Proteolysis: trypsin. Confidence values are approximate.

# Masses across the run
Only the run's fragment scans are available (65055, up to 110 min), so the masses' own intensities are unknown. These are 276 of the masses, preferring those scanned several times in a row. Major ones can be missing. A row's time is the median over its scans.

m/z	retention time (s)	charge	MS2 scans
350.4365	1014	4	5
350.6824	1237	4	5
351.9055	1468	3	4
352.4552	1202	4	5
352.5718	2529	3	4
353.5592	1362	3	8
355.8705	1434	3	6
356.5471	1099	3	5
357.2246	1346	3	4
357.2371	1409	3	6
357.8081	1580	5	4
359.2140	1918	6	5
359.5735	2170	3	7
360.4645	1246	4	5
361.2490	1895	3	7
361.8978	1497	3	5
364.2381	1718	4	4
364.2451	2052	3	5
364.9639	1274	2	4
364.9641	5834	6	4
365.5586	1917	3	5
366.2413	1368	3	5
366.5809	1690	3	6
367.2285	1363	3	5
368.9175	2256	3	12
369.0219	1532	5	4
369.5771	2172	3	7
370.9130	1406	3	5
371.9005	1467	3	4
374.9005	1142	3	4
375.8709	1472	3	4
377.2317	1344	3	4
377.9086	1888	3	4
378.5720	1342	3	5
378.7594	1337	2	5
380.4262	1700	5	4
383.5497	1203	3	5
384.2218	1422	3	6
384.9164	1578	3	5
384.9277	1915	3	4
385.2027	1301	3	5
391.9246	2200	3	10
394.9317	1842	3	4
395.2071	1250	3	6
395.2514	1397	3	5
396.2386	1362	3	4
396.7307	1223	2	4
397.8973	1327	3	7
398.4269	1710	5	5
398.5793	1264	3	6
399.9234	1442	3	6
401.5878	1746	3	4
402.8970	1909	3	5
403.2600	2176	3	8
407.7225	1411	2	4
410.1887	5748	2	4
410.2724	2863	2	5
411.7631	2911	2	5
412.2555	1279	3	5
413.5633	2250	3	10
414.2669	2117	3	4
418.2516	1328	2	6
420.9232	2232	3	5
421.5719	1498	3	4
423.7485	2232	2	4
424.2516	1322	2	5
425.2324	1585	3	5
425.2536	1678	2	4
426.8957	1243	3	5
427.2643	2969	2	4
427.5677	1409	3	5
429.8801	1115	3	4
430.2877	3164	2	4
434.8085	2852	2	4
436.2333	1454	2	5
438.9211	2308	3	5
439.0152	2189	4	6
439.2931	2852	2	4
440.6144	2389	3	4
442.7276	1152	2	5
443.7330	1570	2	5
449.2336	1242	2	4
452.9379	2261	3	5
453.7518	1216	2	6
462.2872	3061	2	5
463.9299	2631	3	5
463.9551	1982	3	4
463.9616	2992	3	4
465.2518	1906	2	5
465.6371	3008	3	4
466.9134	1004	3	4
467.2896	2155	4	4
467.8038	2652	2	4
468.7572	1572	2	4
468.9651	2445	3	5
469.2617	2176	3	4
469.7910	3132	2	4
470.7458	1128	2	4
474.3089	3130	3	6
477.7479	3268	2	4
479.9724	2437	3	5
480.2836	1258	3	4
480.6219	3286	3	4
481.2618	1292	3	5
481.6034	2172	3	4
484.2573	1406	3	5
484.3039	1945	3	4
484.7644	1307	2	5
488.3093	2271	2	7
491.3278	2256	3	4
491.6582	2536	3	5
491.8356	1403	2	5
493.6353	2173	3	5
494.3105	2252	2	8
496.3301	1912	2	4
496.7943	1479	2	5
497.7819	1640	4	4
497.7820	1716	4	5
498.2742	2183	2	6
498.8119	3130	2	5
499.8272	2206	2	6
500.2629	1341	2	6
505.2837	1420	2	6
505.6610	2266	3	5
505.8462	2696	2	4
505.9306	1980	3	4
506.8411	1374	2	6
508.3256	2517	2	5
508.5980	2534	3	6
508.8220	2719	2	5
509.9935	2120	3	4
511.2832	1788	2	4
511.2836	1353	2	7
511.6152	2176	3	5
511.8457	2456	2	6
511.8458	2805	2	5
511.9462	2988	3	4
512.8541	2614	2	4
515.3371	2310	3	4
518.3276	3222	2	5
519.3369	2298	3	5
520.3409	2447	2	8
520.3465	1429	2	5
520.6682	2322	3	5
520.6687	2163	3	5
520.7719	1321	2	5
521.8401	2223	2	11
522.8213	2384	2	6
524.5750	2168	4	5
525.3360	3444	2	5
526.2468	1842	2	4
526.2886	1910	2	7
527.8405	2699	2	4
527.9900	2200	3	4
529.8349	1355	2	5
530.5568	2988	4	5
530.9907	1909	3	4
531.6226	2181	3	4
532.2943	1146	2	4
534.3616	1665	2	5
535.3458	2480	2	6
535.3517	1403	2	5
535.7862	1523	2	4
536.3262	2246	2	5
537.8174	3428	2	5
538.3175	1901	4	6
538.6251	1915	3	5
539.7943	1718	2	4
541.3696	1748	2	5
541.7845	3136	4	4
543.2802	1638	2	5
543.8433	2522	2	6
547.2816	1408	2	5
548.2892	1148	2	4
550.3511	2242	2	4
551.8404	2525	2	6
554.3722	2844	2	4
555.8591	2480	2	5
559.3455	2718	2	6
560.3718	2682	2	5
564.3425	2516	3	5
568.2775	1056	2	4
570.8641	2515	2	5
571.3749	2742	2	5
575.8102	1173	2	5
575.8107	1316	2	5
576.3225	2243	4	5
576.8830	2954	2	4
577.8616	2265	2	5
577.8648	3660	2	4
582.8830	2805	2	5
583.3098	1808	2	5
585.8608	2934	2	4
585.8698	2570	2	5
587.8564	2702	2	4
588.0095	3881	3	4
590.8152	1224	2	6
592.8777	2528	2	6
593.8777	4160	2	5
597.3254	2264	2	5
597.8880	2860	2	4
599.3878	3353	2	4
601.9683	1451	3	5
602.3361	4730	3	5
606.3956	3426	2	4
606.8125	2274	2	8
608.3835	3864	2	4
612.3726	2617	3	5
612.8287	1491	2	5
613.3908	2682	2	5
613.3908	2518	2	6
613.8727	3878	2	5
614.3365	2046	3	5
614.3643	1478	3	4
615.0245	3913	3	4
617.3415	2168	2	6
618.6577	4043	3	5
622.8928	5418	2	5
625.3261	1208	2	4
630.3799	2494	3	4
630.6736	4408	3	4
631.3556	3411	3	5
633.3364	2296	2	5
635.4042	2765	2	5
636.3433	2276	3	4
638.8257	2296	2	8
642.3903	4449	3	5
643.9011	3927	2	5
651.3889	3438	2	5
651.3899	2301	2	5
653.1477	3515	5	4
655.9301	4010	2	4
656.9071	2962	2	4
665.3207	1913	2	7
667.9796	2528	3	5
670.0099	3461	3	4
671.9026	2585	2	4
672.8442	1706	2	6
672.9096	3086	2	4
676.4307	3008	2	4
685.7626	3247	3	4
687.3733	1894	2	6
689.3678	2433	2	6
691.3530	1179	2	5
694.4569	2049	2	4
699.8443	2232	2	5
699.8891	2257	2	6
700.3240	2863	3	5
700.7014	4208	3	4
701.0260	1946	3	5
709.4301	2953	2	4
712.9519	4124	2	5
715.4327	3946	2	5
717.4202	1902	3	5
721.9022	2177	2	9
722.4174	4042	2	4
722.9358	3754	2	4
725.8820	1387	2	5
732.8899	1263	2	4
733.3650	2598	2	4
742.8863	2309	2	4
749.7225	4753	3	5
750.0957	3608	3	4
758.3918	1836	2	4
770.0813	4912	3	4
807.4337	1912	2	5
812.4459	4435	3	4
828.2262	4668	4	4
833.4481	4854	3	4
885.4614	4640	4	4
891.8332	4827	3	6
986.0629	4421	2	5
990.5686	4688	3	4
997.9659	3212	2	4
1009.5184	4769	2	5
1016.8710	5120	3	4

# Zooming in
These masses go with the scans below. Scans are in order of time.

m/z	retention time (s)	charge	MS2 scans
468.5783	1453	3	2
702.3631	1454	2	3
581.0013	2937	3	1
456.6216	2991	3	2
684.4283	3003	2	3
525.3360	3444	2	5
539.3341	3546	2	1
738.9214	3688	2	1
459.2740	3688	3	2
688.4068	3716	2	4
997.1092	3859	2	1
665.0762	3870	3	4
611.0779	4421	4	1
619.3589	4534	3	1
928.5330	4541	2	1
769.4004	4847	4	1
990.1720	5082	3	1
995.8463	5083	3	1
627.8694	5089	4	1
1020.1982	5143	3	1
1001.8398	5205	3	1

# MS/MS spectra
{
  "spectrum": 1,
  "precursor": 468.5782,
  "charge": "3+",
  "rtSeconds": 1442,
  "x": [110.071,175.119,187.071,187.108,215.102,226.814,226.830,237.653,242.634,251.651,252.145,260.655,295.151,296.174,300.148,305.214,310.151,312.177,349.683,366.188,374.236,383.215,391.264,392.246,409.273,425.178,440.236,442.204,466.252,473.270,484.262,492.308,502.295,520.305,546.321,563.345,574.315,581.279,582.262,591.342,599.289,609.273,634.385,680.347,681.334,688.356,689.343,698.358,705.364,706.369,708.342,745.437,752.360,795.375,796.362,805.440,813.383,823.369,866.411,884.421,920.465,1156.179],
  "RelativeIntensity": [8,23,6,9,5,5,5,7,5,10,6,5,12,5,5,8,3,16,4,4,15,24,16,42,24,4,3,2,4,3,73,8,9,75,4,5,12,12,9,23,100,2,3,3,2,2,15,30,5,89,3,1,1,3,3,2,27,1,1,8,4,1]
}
Ions assigned:
175.12: y1 +R
312.18: y2 +H
383.22: y3 +A
484.26: y4 +T
242.63: y4(2+)
599.29: y5 +D
300.15: y5(2+)
698.36: y6 +V
349.68: y6(2+)
813.38: y7 +D
884.42: y8 +A
392.25: b1 +[+304.2071]-S
520.31: b2 +Q
591.34: b3 +A
706.37: b4 +D
805.44: b5 +V
920.47: b6 +D
295.15: y2-NH3
366.19: y3-NH3
466.25: y4-H2O
581.28: y5-H2O
582.26: y5-NH3
680.35: y6-H2O
681.33: y6-NH3
795.38: y7-H2O
796.36: y7-NH3
866.41: y8-H2O
502.30: b2-H2O
574.32: b3-NH3
688.36: b4-H2O
689.34: b4-NH3
492.31: a2
563.35: a3
187.07: internal AD
187.11: internal DV-CO
215.10: internal DV
310.15: internal TAH
425.18: internal DTAH
110.07: immonium H
305.21: intact tag
Leading candidate: [+304.2071]-SQADVDTAHR
Est. probability: 0.99

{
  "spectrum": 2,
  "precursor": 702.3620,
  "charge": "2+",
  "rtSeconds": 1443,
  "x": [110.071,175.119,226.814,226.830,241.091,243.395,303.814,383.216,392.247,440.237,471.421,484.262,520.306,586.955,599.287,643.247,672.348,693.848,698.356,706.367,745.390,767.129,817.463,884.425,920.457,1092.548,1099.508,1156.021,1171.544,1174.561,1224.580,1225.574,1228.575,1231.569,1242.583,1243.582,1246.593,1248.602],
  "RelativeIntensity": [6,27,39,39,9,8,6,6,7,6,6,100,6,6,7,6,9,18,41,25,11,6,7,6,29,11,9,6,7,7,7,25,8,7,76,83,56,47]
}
The same neutral mass as scan 1, at another charge and at about the same time. Shared peaks include that scan's b4, b6, y1, y3, y4, y5, y6 and y8.
Ions assigned:
175.12: y1 +R
383.22: y3 +AH
484.26: y4 +T
599.29: y5 +D
698.36: y6 +V
884.43: y8 +AD
392.25: b1 +[+304.2071]-S
520.31: b2 +Q
706.37: b4 +AD
920.46: b6 +VD
1092.55: b8 +TA
693.85: parent-NH3(2+)
110.07: immonium H
Leading candidate: [+304.2071]-SQADVDTAHR
Est. probability: 0.99

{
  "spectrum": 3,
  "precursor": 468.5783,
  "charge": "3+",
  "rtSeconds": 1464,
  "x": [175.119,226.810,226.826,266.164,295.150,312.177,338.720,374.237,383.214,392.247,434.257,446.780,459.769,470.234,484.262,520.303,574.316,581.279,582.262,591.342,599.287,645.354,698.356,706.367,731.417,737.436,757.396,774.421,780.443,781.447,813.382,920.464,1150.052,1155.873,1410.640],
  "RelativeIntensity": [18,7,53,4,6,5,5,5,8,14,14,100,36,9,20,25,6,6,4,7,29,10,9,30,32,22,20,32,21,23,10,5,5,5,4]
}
Same precursor as scan 1 and at about the same time. Recurring here: that scan's b6, y1, y2, y3, y4, y5, y6 and y7.
Ions assigned:
175.12: y1 +R
312.18: y2 +H
383.21: y3 +A
484.26: y4 +T
599.29: y5 +D
698.36: y6 +V
813.38: y7 +D
392.25: b1 +[+304.2071]-S
520.30: b2 +Q
591.34: b3 +A
706.37: b4 +D
920.46: b6 +VD
295.15: y2-NH3
581.28: y5-H2O
582.26: y5-NH3
574.32: b3-NH3
Leading candidate: [+304.2071]-SQADVDTAHR
Est. probability: 0.99

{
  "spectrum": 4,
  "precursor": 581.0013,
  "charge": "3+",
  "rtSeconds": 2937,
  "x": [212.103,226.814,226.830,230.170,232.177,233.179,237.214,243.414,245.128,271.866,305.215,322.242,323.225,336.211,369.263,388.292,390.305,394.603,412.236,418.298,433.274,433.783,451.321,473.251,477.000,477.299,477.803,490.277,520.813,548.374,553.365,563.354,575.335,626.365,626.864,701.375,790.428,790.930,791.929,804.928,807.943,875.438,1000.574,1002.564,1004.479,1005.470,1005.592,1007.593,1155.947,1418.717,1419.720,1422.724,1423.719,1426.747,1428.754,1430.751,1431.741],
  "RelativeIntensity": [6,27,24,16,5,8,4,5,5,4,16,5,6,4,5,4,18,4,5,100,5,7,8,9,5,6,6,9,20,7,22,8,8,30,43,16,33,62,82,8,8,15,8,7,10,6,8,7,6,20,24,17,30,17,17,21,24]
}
Ions assigned:
490.28: y4
701.38: y6 +PN
875.44: y8 +SS
1004.48: y9 +E
369.26: b1(2+) +[+304.2071]-K[+304.2071]
433.78: b2(2+) +E
477.30: b3(2+) +S
520.81: b4(2+) +S
626.37: b6(2+) +PN
473.25: y4-NH3
305.22: intact tag
477.80: b3(2+) iso1
626.86: b6(2+) iso1
Leading candidate: [+304.2071]-K[+304.2071]ESSPNPFAR
Est. probability: 0.90

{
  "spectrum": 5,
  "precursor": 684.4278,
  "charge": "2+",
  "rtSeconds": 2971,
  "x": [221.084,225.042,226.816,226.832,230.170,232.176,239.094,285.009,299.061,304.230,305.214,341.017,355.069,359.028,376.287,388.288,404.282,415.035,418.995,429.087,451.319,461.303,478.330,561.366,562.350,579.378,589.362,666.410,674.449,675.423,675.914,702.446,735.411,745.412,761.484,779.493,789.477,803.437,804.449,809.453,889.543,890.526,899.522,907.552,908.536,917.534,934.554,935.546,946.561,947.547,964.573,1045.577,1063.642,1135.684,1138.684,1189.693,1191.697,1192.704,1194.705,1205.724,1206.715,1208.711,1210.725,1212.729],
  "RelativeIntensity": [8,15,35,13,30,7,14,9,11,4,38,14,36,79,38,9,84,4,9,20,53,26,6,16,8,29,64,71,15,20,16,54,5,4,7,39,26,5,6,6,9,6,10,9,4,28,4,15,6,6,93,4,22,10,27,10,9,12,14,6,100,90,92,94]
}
Ions assigned:
451.32: y1 +K[+304.2071]
579.38: y2 +Q
666.41: y3 +S
779.49: y4 +L
907.55: y5 +Q
964.57: y6 +G
404.28: b1 +[+304.2071]-V
461.30: b2 +G
589.36: b3 +Q
702.45: b4 +L
789.48: b5 +S
917.53: b6 +Q
562.35: y2-NH3
761.48: y4-H2O
889.54: y5-H2O
890.53: y5-NH3
946.56: y6-H2O
947.55: y6-NH3
899.52: b6-H2O
376.29: a1
561.37: a3
674.45: a4
675.42: parent-H2O(2+)
675.91: parent-NH3(2+)
305.21: intact tag
Leading candidate: [+304.2071]-VGQLSQK[+304.2071]
Est. probability: 0.99

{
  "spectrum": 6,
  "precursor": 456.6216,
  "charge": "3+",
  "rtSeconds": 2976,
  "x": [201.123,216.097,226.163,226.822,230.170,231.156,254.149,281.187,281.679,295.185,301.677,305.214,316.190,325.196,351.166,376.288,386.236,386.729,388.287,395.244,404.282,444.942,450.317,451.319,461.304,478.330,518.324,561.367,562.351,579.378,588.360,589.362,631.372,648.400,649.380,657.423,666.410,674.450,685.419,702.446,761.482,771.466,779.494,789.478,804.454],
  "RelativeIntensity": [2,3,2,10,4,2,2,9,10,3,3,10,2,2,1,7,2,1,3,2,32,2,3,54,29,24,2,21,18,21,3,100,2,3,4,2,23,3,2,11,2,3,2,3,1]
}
Same neutral mass as scan 5, in a different charge state and at about the same time. Recurring here: scan 5's b2, b3, b4, b5, y1, y2, y3 and y4.
Ions assigned:
451.32: y1 +K[+304.2071]
226.16: y1(2+)
579.38: y2 +Q
666.41: y3 +S
779.49: y4 +L
404.28: b1 +[+304.2071]-V
461.30: b2 +G
589.36: b3 +Q
702.45: b4 +L
789.48: b5 +S
562.35: y2-NH3
281.68: y2-NH3(2+)
648.40: y3-H2O
649.38: y3-NH3
325.20: y3-NH3(2+)
761.48: y4-H2O
685.42: b4-NH3
771.47: b5-H2O
376.29: a1
561.37: a3
674.45: a4
201.12: internal LS
216.10: internal SQ
305.21: intact tag
Leading candidate: [+304.2071]-VGQLSQK[+304.2071]
Est. probability: 0.99

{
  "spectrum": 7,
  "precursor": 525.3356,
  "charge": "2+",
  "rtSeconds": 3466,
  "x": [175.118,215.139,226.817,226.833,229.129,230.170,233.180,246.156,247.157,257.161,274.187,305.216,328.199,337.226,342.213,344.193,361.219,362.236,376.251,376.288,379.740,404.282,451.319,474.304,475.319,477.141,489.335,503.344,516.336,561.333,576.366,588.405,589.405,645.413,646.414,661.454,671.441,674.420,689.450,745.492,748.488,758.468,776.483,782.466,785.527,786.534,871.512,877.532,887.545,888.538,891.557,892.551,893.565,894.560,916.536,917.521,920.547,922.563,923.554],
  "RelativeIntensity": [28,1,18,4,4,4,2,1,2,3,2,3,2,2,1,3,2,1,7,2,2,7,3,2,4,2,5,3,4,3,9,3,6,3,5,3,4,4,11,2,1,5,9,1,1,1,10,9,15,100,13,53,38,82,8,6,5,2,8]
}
Ions assigned:
175.12: y1 +R
274.19: y2 +V
361.22: y3 +S
474.30: y4 +L
561.33: y5 +S
674.42: y6 +I
376.25: b1 +[+304.2071]-A
489.34: b2 +I
576.37: b3 +S
689.45: b4 +L
776.48: b5 +S
257.16: y2-NH3
344.19: y3-NH3
671.44: b4-H2O
758.47: b5-H2O
661.45: a4
748.49: a5
305.22: intact tag
Leading candidate: [+304.2071]-AISLSVR
Est. probability: 0.99

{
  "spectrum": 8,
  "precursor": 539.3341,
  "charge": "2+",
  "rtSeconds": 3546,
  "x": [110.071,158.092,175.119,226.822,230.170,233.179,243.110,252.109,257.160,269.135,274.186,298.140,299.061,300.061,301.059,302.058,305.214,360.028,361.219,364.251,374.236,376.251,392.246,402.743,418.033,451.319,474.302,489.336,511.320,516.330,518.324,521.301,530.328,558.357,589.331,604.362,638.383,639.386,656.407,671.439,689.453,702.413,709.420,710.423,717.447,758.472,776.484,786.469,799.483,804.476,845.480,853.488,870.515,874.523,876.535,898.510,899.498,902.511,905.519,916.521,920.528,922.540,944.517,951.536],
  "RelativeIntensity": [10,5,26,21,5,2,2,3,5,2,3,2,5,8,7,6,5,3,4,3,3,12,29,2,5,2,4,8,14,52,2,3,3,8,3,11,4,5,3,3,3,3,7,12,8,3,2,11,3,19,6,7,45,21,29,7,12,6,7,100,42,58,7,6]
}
Against scan 7, this peptide measures about 28.00 Da heavier. Shared peaks include that scan's b1, b2, y1, y2, y3 and y4. Shifted by that mass: that scan's b3 to 604.36, b4 to 717.45, b5 to 804.48, y5 to 589.33, y6 to 702.41.
Ions assigned:
175.12: y1 +R
274.19: y2 +V
361.22: y3 +S
474.30: y4 +L
589.33: y5 +S[+27.9949]
702.41: y6 +I
376.25: b1 +[+304.2071]-A
489.34: b2 +I
604.36: b3 +S[+27.9949]
717.45: b4 +L
804.48: b5 +S
158.09: y1-NH3
257.16: y2-NH3
786.47: b5-H2O
689.45: a4
776.48: a5
530.33: parent-H2O(2+)
305.21: intact tag
Leading candidate: [+304.2071]-AIS[+27.9949]LSVR
Est. probability: 0.90

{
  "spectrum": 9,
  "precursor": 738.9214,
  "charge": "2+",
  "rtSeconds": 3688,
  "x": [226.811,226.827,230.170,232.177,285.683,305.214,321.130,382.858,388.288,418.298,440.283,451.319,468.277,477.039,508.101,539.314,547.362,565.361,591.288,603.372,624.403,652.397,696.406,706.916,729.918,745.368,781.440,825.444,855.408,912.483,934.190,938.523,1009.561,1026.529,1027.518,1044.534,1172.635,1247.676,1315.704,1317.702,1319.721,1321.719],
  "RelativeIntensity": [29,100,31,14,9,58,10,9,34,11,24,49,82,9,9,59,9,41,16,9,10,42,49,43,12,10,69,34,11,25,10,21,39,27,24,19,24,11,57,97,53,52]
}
Ions assigned:
451.32: y1 +K[+304.2071]
565.36: y2 +N
696.41: y3 +M
825.44: y4 +E
938.52: y5 +L
1009.56: y6 +A
468.28: b1 +[+304.2071]-Y
539.31: b2 +A
652.40: b3 +L
781.44: b4 +E
912.48: b5 +M
1026.53: b6 +N
440.28: a1
624.40: a3
729.92: parent-H2O(2+)
305.21: intact tag
Leading candidate: [+304.2071]-YALEMNK[+304.2071]
Est. probability: 0.99

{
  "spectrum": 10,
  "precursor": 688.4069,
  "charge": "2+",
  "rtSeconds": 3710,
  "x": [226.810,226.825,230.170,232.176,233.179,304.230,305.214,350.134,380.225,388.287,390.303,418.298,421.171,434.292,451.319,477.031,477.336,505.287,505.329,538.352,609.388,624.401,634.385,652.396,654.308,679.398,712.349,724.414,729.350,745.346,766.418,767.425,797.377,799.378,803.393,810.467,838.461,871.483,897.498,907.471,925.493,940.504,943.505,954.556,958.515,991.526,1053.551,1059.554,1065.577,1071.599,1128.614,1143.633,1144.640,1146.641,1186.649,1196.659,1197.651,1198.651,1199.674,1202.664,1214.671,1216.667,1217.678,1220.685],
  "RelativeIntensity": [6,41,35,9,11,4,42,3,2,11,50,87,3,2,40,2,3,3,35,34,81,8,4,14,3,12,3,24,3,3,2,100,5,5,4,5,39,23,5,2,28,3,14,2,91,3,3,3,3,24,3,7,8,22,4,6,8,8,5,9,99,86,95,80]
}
Ions assigned:
451.32: y1 +K[+304.2071]
538.35: y2 +S
609.39: y3 +A
724.41: y4 +D
871.48: y5 +F
958.52: y6 +S
418.30: b1 +[+304.2071]-I
505.33: b2 +S
652.40: b3 +F
767.43: b4 +D
838.46: b5 +A
925.49: b6 +S
434.29: y1-NH3
940.50: y6-H2O
634.39: b3-H2O
390.30: a1
477.34: a2
624.40: a3
810.47: a5
897.50: a6
679.40: parent-H2O(2+)
350.13: internal SFD
421.17: internal SFDA
305.21: intact tag
Leading candidate: [+304.2071]-ISFDASK[+304.2071]
Est. probability: 0.99

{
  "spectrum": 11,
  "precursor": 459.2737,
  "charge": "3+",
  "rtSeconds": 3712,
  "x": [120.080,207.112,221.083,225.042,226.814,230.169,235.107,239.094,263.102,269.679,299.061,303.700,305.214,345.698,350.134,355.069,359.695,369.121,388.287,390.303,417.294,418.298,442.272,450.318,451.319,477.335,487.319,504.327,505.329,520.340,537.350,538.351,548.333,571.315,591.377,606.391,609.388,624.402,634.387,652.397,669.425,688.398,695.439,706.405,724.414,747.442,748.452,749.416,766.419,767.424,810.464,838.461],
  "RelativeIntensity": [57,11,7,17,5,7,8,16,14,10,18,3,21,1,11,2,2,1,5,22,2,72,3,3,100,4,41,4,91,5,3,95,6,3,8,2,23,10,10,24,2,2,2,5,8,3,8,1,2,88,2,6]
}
Same neutral mass as scan 10, in a different charge state and at about the same time. Shared peaks include that scan's b2, b3, b4, b5, y1, y2, y3 and y4.
Ions assigned:
451.32: y1 +K[+304.2071]
538.35: y2 +S
269.68: y2(2+)
609.39: y3 +A
724.41: y4 +D
418.30: b1 +[+304.2071]-I
505.33: b2 +S
652.40: b3 +F
767.42: b4 +D
838.46: b5 +A
520.34: y2-H2O
591.38: y3-H2O
706.41: y4-H2O
487.32: b2-H2O
634.39: b3-H2O
749.42: b4-H2O
390.30: a1
477.34: a2
624.40: a3
810.46: a5
207.11: internal SF-CO
235.11: internal SF
263.10: internal FD
350.13: internal SFD
120.08: immonium F
305.21: intact tag
Leading candidate: [+304.2071]-ISFDASK[+304.2071]
Est. probability: 0.98

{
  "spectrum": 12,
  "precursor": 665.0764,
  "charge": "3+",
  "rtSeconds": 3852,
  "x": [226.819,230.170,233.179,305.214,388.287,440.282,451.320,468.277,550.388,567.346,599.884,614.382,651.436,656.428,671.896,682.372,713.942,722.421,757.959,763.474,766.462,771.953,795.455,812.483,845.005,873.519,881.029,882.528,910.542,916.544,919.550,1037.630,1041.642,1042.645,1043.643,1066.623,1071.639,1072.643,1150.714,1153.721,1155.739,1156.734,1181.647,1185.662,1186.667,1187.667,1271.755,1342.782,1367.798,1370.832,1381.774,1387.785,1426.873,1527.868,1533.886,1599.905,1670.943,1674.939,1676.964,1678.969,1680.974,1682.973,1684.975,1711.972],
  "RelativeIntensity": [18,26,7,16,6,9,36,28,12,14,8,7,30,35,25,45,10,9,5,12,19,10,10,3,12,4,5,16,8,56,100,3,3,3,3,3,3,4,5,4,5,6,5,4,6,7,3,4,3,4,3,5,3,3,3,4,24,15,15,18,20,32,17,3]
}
Ions assigned:
451.32: y1 +K[+304.2071]
550.39: y2 +V
651.44: y3 +T
766.46: y4 +D
599.88: y5(2+) +K[+304.2071]
656.43: y6(2+) +I
1426.87: y7 +D
713.94: y7(2+)
763.47: y8(2+) +V
468.28: b1 +[+304.2071]-Y
567.35: b2 +V
682.37: b3 +D
795.46: b4 +I
614.38: b5(2+) +K[+304.2071]
1342.78: b6 +D
671.90: b6(2+)
722.42: b7(2+) +T
771.95: b8(2+) +V
440.28: a1
305.21: intact tag
Leading candidate: [+304.2071]-YVDIK[+304.2071]DTVK[+304.2071]
Est. probability: 0.99

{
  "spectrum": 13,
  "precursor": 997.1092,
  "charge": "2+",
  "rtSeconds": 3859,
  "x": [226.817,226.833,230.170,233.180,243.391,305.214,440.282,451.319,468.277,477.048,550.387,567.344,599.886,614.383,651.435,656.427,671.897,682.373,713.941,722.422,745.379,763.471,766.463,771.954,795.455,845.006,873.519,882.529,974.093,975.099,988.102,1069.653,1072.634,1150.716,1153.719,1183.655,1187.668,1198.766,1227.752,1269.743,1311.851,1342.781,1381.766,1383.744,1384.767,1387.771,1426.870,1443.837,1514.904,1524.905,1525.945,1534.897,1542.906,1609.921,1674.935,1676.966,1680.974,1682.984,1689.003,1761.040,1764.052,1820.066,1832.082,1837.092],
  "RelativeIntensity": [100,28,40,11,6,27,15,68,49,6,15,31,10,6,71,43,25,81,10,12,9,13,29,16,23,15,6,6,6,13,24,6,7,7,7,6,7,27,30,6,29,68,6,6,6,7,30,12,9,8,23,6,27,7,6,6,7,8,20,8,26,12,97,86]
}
The same neutral mass as scan 12, at another charge and at about the same time. Recurring here: that scan's y2, y3, y4, y5(2+), y6(2+), y7, y7(2+) and y8(2+).
Ions assigned:
451.32: y1 +K[+304.2071]
550.39: y2 +V
651.44: y3 +T
766.46: y4 +D
1198.77: y5 +K[+304.2071]
599.89: y5(2+)
1311.85: y6 +I
656.43: y6(2+)
1426.87: y7 +D
713.94: y7(2+)
1525.95: y8 +V
763.47: y8(2+)
468.28: b1 +[+304.2071]-Y
567.34: b2 +V
682.37: b3 +D
795.46: b4 +I
1227.75: b5 +K[+304.2071]
614.38: b5(2+)
1342.78: b6 +D
671.90: b6(2+)
1443.84: b7 +T
722.42: b7(2+)
1542.91: b8 +V
771.95: b8(2+)
440.28: a1
1514.90: a8
988.10: parent-H2O(2+)
305.21: intact tag
Leading candidate: [+304.2071]-YVDIK[+304.2071]DTVK[+304.2071]
Est. probability: 0.99

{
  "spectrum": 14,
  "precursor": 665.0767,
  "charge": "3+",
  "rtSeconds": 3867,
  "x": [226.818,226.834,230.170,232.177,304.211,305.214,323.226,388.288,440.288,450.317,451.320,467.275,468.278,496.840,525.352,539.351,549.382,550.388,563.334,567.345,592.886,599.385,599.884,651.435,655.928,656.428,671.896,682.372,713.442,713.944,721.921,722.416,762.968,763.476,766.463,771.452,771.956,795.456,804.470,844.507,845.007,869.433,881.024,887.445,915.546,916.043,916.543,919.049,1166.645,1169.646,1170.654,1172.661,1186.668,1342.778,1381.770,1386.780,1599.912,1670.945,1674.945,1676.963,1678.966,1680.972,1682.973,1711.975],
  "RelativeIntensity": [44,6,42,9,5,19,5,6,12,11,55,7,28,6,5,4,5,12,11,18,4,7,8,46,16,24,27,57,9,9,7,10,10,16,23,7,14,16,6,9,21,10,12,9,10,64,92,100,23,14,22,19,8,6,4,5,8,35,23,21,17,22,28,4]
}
The same precursor as scan 12 and at about the same time. The peaks in common include that scan's y1, y2, y3, y4, y5(2+), y6(2+), y7(2+) and y8(2+).
Ions assigned:
451.32: y1 +K[+304.2071]
550.39: y2 +V
651.44: y3 +T
766.46: y4 +D
599.88: y5(2+) +K[+304.2071]
656.43: y6(2+) +I
713.94: y7(2+) +D
763.48: y8(2+) +V
468.28: b1 +[+304.2071]-Y
567.35: b2 +V
682.37: b3 +D
795.46: b4 +I
1342.78: b6 +K[+304.2071]D
671.90: b6(2+)
722.42: b7(2+) +T
771.96: b8(2+) +V
539.35: a2
305.21: intact tag
Leading candidate: [+304.2071]-YVDIK[+304.2071]DTVK[+304.2071]
Est. probability: 0.99

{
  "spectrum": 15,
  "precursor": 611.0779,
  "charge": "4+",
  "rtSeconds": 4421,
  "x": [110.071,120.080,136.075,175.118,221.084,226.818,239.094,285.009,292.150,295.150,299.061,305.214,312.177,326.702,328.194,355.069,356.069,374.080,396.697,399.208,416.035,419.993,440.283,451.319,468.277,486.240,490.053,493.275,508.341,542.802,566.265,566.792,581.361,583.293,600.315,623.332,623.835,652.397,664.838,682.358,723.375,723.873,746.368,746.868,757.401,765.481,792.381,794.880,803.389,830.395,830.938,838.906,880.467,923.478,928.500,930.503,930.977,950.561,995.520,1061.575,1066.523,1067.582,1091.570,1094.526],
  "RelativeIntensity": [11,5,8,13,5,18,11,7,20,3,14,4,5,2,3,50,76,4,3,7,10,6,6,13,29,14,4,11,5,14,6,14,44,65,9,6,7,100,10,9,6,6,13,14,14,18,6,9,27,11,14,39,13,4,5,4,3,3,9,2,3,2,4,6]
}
Ions assigned:
175.12: y1 +R
312.18: y2 +H
399.21: y3 +S
486.24: y4 +S
583.29: y5 +P
292.15: y5(2+)
682.36: y6 +V
928.50: y8 +FV
542.80: y9(2+) +R
600.32: y10(2+) +D
664.84: y11(2+) +E
746.37: y12(2+) +Y
803.39: y13(2+) +N
838.91: y14(2+) +A
468.28: b1 +[+304.2071]-Y
581.36: b2 +L
652.40: b3 +A
765.48: b4 +I
950.56: b6 +AN
757.40: b10(2+)
830.94: b11(2+) +F
880.47: b12(2+) +V
295.15: y2-NH3
566.27: y5-NH3
794.88: y13-NH3(2+)
830.40: y14-NH3(2+)
440.28: a1
110.07: immonium H
120.08: immonium F
136.08: immonium Y
305.21: intact tag
746.87: y12(2+) iso1
Leading candidate: [+304.2071]-YLAIANYEDRFVVPSSHR
Est. probability: 0.99

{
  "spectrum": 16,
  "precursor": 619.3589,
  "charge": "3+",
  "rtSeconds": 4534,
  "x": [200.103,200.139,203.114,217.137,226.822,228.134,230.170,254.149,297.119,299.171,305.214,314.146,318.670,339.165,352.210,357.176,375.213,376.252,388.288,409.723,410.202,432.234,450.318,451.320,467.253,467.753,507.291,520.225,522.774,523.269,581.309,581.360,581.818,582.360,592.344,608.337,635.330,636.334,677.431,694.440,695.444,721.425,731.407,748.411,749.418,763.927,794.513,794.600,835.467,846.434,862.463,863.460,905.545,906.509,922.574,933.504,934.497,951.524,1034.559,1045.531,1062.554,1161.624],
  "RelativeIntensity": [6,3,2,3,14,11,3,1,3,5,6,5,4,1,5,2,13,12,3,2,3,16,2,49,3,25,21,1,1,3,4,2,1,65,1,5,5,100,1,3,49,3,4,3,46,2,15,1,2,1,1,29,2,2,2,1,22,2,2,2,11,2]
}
Ions assigned:
451.32: y1 +K[+304.2071]
582.36: y2 +M
695.44: y3 +I
794.51: y4 +V
922.57: y5 +Q
376.25: b1 +[+304.2071]-A
507.29: b2 +M
636.33: b3 +E
749.42: b4 +I
863.46: b5 +N
934.50: b6 +A
1062.55: b7 +Q
1161.62: b8 +V
677.43: y3-H2O
905.55: y5-NH3
731.41: b4-H2O
846.43: b5-NH3
1045.53: b7-NH3
608.34: a3
721.43: a4
835.47: a5
1034.56: a7
200.10: internal AQ
200.14: internal IN-CO
228.13: internal IN
299.17: internal INA
314.15: internal NAQ
339.17: internal EIN-H2O
357.18: internal EIN
305.21: intact tag
Leading candidate: [+304.2071]-AMEINAQVIMK[+304.2071]
Est. probability: 0.99

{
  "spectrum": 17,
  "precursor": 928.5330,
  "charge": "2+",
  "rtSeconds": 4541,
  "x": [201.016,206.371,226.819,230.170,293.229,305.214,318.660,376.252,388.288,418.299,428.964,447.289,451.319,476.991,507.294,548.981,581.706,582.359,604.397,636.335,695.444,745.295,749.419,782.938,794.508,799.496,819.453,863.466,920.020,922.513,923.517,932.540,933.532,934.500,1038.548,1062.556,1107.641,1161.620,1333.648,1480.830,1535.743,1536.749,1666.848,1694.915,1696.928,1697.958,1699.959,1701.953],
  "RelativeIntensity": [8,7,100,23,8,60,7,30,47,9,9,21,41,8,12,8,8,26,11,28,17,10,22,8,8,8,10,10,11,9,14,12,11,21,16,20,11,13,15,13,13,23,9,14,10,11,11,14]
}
Same neutral mass as scan 16, in a different charge state and at about the same time. The peaks in common include that scan's b5, b6, b7, b8, y1, y2, y3 and y4.
Ions assigned:
451.32: y1 +K[+304.2071]
582.36: y2 +M
695.44: y3 +I
794.51: y4 +V
1107.64: y7 +NAQ
1480.83: y10 +MEI
376.25: b1 +[+304.2071]-A
507.29: b2 +M
636.34: b3 +E
749.42: b4 +I
863.47: b5 +N
934.50: b6 +A
1062.56: b7 +Q
1161.62: b8 +V
920.02: parent-NH3(2+)
305.21: intact tag
Leading candidate: [+304.2071]-AMEINAQVIMK[+304.2071]
Est. probability: 0.99

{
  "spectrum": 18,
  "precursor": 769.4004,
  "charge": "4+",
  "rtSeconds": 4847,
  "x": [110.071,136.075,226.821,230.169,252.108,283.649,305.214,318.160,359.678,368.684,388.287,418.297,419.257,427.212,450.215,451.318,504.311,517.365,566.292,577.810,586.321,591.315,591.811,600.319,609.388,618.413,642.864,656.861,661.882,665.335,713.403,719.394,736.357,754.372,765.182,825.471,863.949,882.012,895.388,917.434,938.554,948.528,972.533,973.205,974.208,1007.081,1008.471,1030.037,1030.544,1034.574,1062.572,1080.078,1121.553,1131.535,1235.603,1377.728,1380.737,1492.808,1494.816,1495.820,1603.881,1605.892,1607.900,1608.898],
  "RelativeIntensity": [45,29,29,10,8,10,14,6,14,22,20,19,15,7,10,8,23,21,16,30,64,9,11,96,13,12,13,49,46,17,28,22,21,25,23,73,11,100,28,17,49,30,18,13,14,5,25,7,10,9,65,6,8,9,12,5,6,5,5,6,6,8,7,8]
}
Ions assigned:
665.34: y5
895.39: y7 +DD
1008.47: y8 +L
1121.55: y9 +L
1235.60: y10 +N
972.53: y13(2+) +YK[+304.2071]I
1030.04: y14(2+) +D
419.26: b1 +[+304.2071]-N
566.29: b2 +M[+15.9949]
754.37: b4 +ST
917.43: b5 +Y
1131.54: b7 +VD
863.95: b9(2+) +YK[+304.2071]
736.36: b4-H2O
136.08: immonium Y
305.21: intact tag
1030.54: y14(2+) iso1
Leading candidate: [+304.2071]-NM[+15.9949]STYVDYK[+304.2071]INLLDDNQFTR
Est. probability: 0.99
Apparently also in the isolation window: [+304.2071]-LVTGGTDNHLILVDLSDREITGK[+304.2071], 4+, precursor 769.44. Ions: y1 451.32, b2 517.37, y3 609.39, b3 618.41, b7 948.53, b8 1062.57

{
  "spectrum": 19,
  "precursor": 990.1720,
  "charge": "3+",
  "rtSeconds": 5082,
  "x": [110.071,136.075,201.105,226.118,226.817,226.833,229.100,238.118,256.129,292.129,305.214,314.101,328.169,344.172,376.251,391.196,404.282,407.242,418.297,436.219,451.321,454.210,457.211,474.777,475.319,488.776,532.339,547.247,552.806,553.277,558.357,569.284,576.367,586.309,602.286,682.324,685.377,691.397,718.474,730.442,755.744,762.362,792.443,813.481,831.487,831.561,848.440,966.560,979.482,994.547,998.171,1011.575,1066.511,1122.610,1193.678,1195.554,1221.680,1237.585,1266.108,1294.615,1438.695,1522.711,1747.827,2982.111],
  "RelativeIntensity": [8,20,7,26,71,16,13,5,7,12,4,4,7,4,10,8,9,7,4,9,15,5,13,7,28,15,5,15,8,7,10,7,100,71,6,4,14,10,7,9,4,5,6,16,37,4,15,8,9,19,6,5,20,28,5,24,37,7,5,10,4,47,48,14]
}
Ions assigned:
586.31: y4
685.38: y5 +V
848.44: y6 +Y
979.48: y7 +M
1066.51: y8 +S
1195.55: y9 +E
1294.62: y10 +V
1522.71: y12 +PM
1747.83: y14 +PQ
376.25: b1 +[+304.2071]-A
475.32: b2 +V
576.37: b3 +T
730.44: b5 +PG
831.49: b6 +T
994.55: b7 +Y
1122.61: b8 +Q
1221.68: b9 +V
344.17: y2-NH3
569.28: y4-NH3
558.36: b3-H2O
813.48: b6-H2O
966.56: a7
1193.68: a9
201.11: internal PM-CO
226.12: internal PQ
229.10: internal PM
238.12: internal TPG-H2O
256.13: internal TPG
292.13: internal YQ
328.17: internal PMV
391.20: internal YQV
454.21: internal PQPM
457.21: internal PMVE
547.25: internal PGTYQ
553.28: internal PQPMV
682.32: internal PQPMVE
136.08: immonium Y
305.21: intact tag
Leading candidate: [+304.2071]-AVTPGTYQVPQPMVESMYVPQWR
Est. probability: 0.99

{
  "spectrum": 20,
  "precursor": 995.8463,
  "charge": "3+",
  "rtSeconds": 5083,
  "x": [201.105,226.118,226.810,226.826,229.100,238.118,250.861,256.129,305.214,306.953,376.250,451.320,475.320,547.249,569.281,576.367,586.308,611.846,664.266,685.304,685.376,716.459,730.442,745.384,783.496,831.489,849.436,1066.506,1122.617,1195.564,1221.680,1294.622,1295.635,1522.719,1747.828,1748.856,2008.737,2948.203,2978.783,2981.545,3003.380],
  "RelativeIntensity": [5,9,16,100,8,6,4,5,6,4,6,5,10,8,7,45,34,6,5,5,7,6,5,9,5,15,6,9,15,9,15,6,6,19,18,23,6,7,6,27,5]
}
Ions assigned:
586.31: y4
685.38: y5 +V
1066.51: y8 +SMY
1195.56: y9 +E
1294.62: y10 +V
1522.72: y12 +PM
376.25: b1 +[+304.2071]-A
475.32: b2 +V
576.37: b3 +T
730.44: b5 +PG
831.49: b6 +T
1122.62: b8 +YQ
1221.68: b9 +V
569.28: y4-NH3
238.12: internal TPG-H2O
256.13: internal TPG
547.25: internal PGTYQ
305.21: intact tag
1295.64: y10 iso1
Leading candidate: [+304.2071]-AVTPGTYQVP[+15.9949]QPMVESMYVPQWR with an M+1 precursor
Est. probability: 0.65
Other candidates: [+304.2071]-AVTPGTYQVPQPM[+15.9949]VESMYVPQWR with an M+1 precursor (0.25)
These differ only in where the modification sits.

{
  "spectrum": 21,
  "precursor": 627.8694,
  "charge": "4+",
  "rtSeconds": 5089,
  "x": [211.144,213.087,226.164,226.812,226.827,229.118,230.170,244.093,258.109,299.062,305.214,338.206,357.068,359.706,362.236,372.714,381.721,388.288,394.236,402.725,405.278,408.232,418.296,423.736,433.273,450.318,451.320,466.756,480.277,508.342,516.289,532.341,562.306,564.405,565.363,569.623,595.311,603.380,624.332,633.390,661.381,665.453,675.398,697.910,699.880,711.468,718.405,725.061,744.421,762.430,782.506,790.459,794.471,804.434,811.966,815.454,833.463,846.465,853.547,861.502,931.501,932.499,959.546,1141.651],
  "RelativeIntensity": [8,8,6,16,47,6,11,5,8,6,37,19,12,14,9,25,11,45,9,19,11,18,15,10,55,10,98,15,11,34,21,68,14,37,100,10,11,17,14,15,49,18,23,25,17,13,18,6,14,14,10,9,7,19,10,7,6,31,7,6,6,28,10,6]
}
Ions assigned:
451.32: y1 +K[+304.2071]
226.16: y1(2+)
564.41: y2 +I
665.45: y3 +T
675.40: y11(2+)
418.30: b1 +[+304.2071]-L
603.38: b3 +GQ
718.41: b4 +D
846.47: b5 +Q
959.55: b6 +L
1141.65: b8-H2O
305.21: intact tag
Leading candidate: [+304.2071]-LGQDQLLSLAGGDTAVTIK[+304.2071]
Est. probability: 0.99
Apparently also in the isolation window: [+304.2071]-EQIEQVAAFLK[+304.2071], 3+, precursor 628.71. Ions: y3 711.47, y4 782.51, y5 853.55, b5 932.50

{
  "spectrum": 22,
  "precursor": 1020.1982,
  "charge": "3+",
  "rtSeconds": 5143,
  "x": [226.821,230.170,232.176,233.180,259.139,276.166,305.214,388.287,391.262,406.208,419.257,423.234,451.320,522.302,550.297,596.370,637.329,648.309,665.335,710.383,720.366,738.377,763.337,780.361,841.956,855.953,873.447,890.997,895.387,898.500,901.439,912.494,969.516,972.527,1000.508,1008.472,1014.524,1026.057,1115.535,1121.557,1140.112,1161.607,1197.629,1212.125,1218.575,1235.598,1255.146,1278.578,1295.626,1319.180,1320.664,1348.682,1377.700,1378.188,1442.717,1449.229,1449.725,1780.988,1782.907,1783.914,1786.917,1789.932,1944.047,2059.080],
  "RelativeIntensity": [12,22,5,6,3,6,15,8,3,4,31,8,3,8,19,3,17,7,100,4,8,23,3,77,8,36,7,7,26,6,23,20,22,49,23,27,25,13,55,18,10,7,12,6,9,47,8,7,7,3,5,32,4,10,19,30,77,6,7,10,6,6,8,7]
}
Against scan 18, this peptide measures about 16.00 Da lighter. Shared peaks include scan 18's b1, y5, y7, y8, y9, y10 and y13(2+). Shifted by that mass, divided by the ion's charge: scan 18's b2 to 550.30, b4 to 738.38, b5 to 901.44, b7 to 1115.54, b9(2+) to 855.95.
Ions assigned:
276.17: y2 +TR
423.23: y3 +F
665.34: y5 +NQ
780.36: y6 +D
895.39: y7 +D
1008.47: y8 +L
1121.56: y9 +L
1235.60: y10 +N
1348.68: y11 +I
1780.99: y12 +K[+304.2071]
891.00: y12(2+)
1944.05: y13 +Y
972.53: y13(2+)
2059.08: y14 +D
1255.15: y18(2+)
1320.66: y19(2+) +M
419.26: b1 +[+304.2071]-N
550.30: b2 +M
637.33: b3 +S
738.38: b4 +T
901.44: b5 +Y
1000.51: b6 +V
1115.54: b7 +D
855.95: b9(2+) +YK[+304.2071]
912.49: b10(2+) +I
969.52: b11(2+) +N
1026.06: b12(2+) +L
1140.11: b14(2+) +LD
1197.63: b15(2+) +D
259.14: y2-NH3
406.21: y3-NH3
648.31: y5-NH3
763.34: y6-NH3
1218.58: y10-NH3
720.37: b4-H2O
391.26: a1
522.30: a2
710.38: a4
873.45: a5
1014.52: parent-NH3(3+)
596.37: internal YK[+304.2071]
305.21: intact tag
Leading candidate: [+304.2071]-NMSTYVDYK[+304.2071]INLLDDNQFTR
Est. probability: 0.99

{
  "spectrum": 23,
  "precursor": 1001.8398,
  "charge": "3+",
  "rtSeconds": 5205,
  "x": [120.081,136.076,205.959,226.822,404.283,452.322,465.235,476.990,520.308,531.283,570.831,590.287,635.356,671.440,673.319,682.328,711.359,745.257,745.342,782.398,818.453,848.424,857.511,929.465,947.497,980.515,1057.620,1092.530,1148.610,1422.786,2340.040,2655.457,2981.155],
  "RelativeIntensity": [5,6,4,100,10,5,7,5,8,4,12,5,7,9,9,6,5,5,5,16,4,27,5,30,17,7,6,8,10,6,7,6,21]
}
Ions assigned:
531.28: y5
848.42: y8 +PGY
947.50: y9 +V
711.36: b3 +[+304.2071]-YEN
782.40: b4 +A
929.47: b5 +F
1092.53: b6 +Y
120.08: immonium F
136.08: immonium Y
Leading candidate: [+304.2071]-YENAFYSTTIAYQSIVPGYGEGLR
Est. probability: 0.90

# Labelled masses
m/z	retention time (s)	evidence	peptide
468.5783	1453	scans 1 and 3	[+304.2071]-SQADVDTAHR
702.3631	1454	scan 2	[+304.2071]-SQADVDTAHR
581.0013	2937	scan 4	[+304.2071]-K[+304.2071]ESSPNPFAR
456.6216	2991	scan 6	[+304.2071]-VGQLSQK[+304.2071]
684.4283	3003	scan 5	[+304.2071]-VGQLSQK[+304.2071]
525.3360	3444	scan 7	[+304.2071]-AISLSVR
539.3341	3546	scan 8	[+304.2071]-AIS[+27.9949]LSVR
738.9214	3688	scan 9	[+304.2071]-YALEMNK[+304.2071]
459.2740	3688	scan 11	[+304.2071]-ISFDASK[+304.2071]
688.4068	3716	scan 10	[+304.2071]-ISFDASK[+304.2071]
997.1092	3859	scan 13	[+304.2071]-YVDIK[+304.2071]DTVK[+304.2071]
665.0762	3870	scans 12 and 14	[+304.2071]-YVDIK[+304.2071]DTVK[+304.2071]
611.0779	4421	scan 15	[+304.2071]-YLAIANYEDRFVVPSSHR
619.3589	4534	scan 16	[+304.2071]-AMEINAQVIMK[+304.2071]
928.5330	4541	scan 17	[+304.2071]-AMEINAQVIMK[+304.2071]
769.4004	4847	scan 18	[+304.2071]-NM[+15.9949]STYVDYK[+304.2071]INLLDDNQFTR
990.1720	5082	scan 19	[+304.2071]-AVTPGTYQVPQPMVESMYVPQWR
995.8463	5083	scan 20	[+304.2071]-AVTPGTYQVP[+15.9949]QPMVESMYVPQWR with an M+1 precursor (site uncertain)
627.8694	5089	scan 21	[+304.2071]-LGQDQLLSLAGGDTAVTIK[+304.2071]
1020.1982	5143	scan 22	[+304.2071]-NMSTYVDYK[+304.2071]INLLDDNQFTR
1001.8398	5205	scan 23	[+304.2071]-YENAFYSTTIAYQSIVPGYGEGLR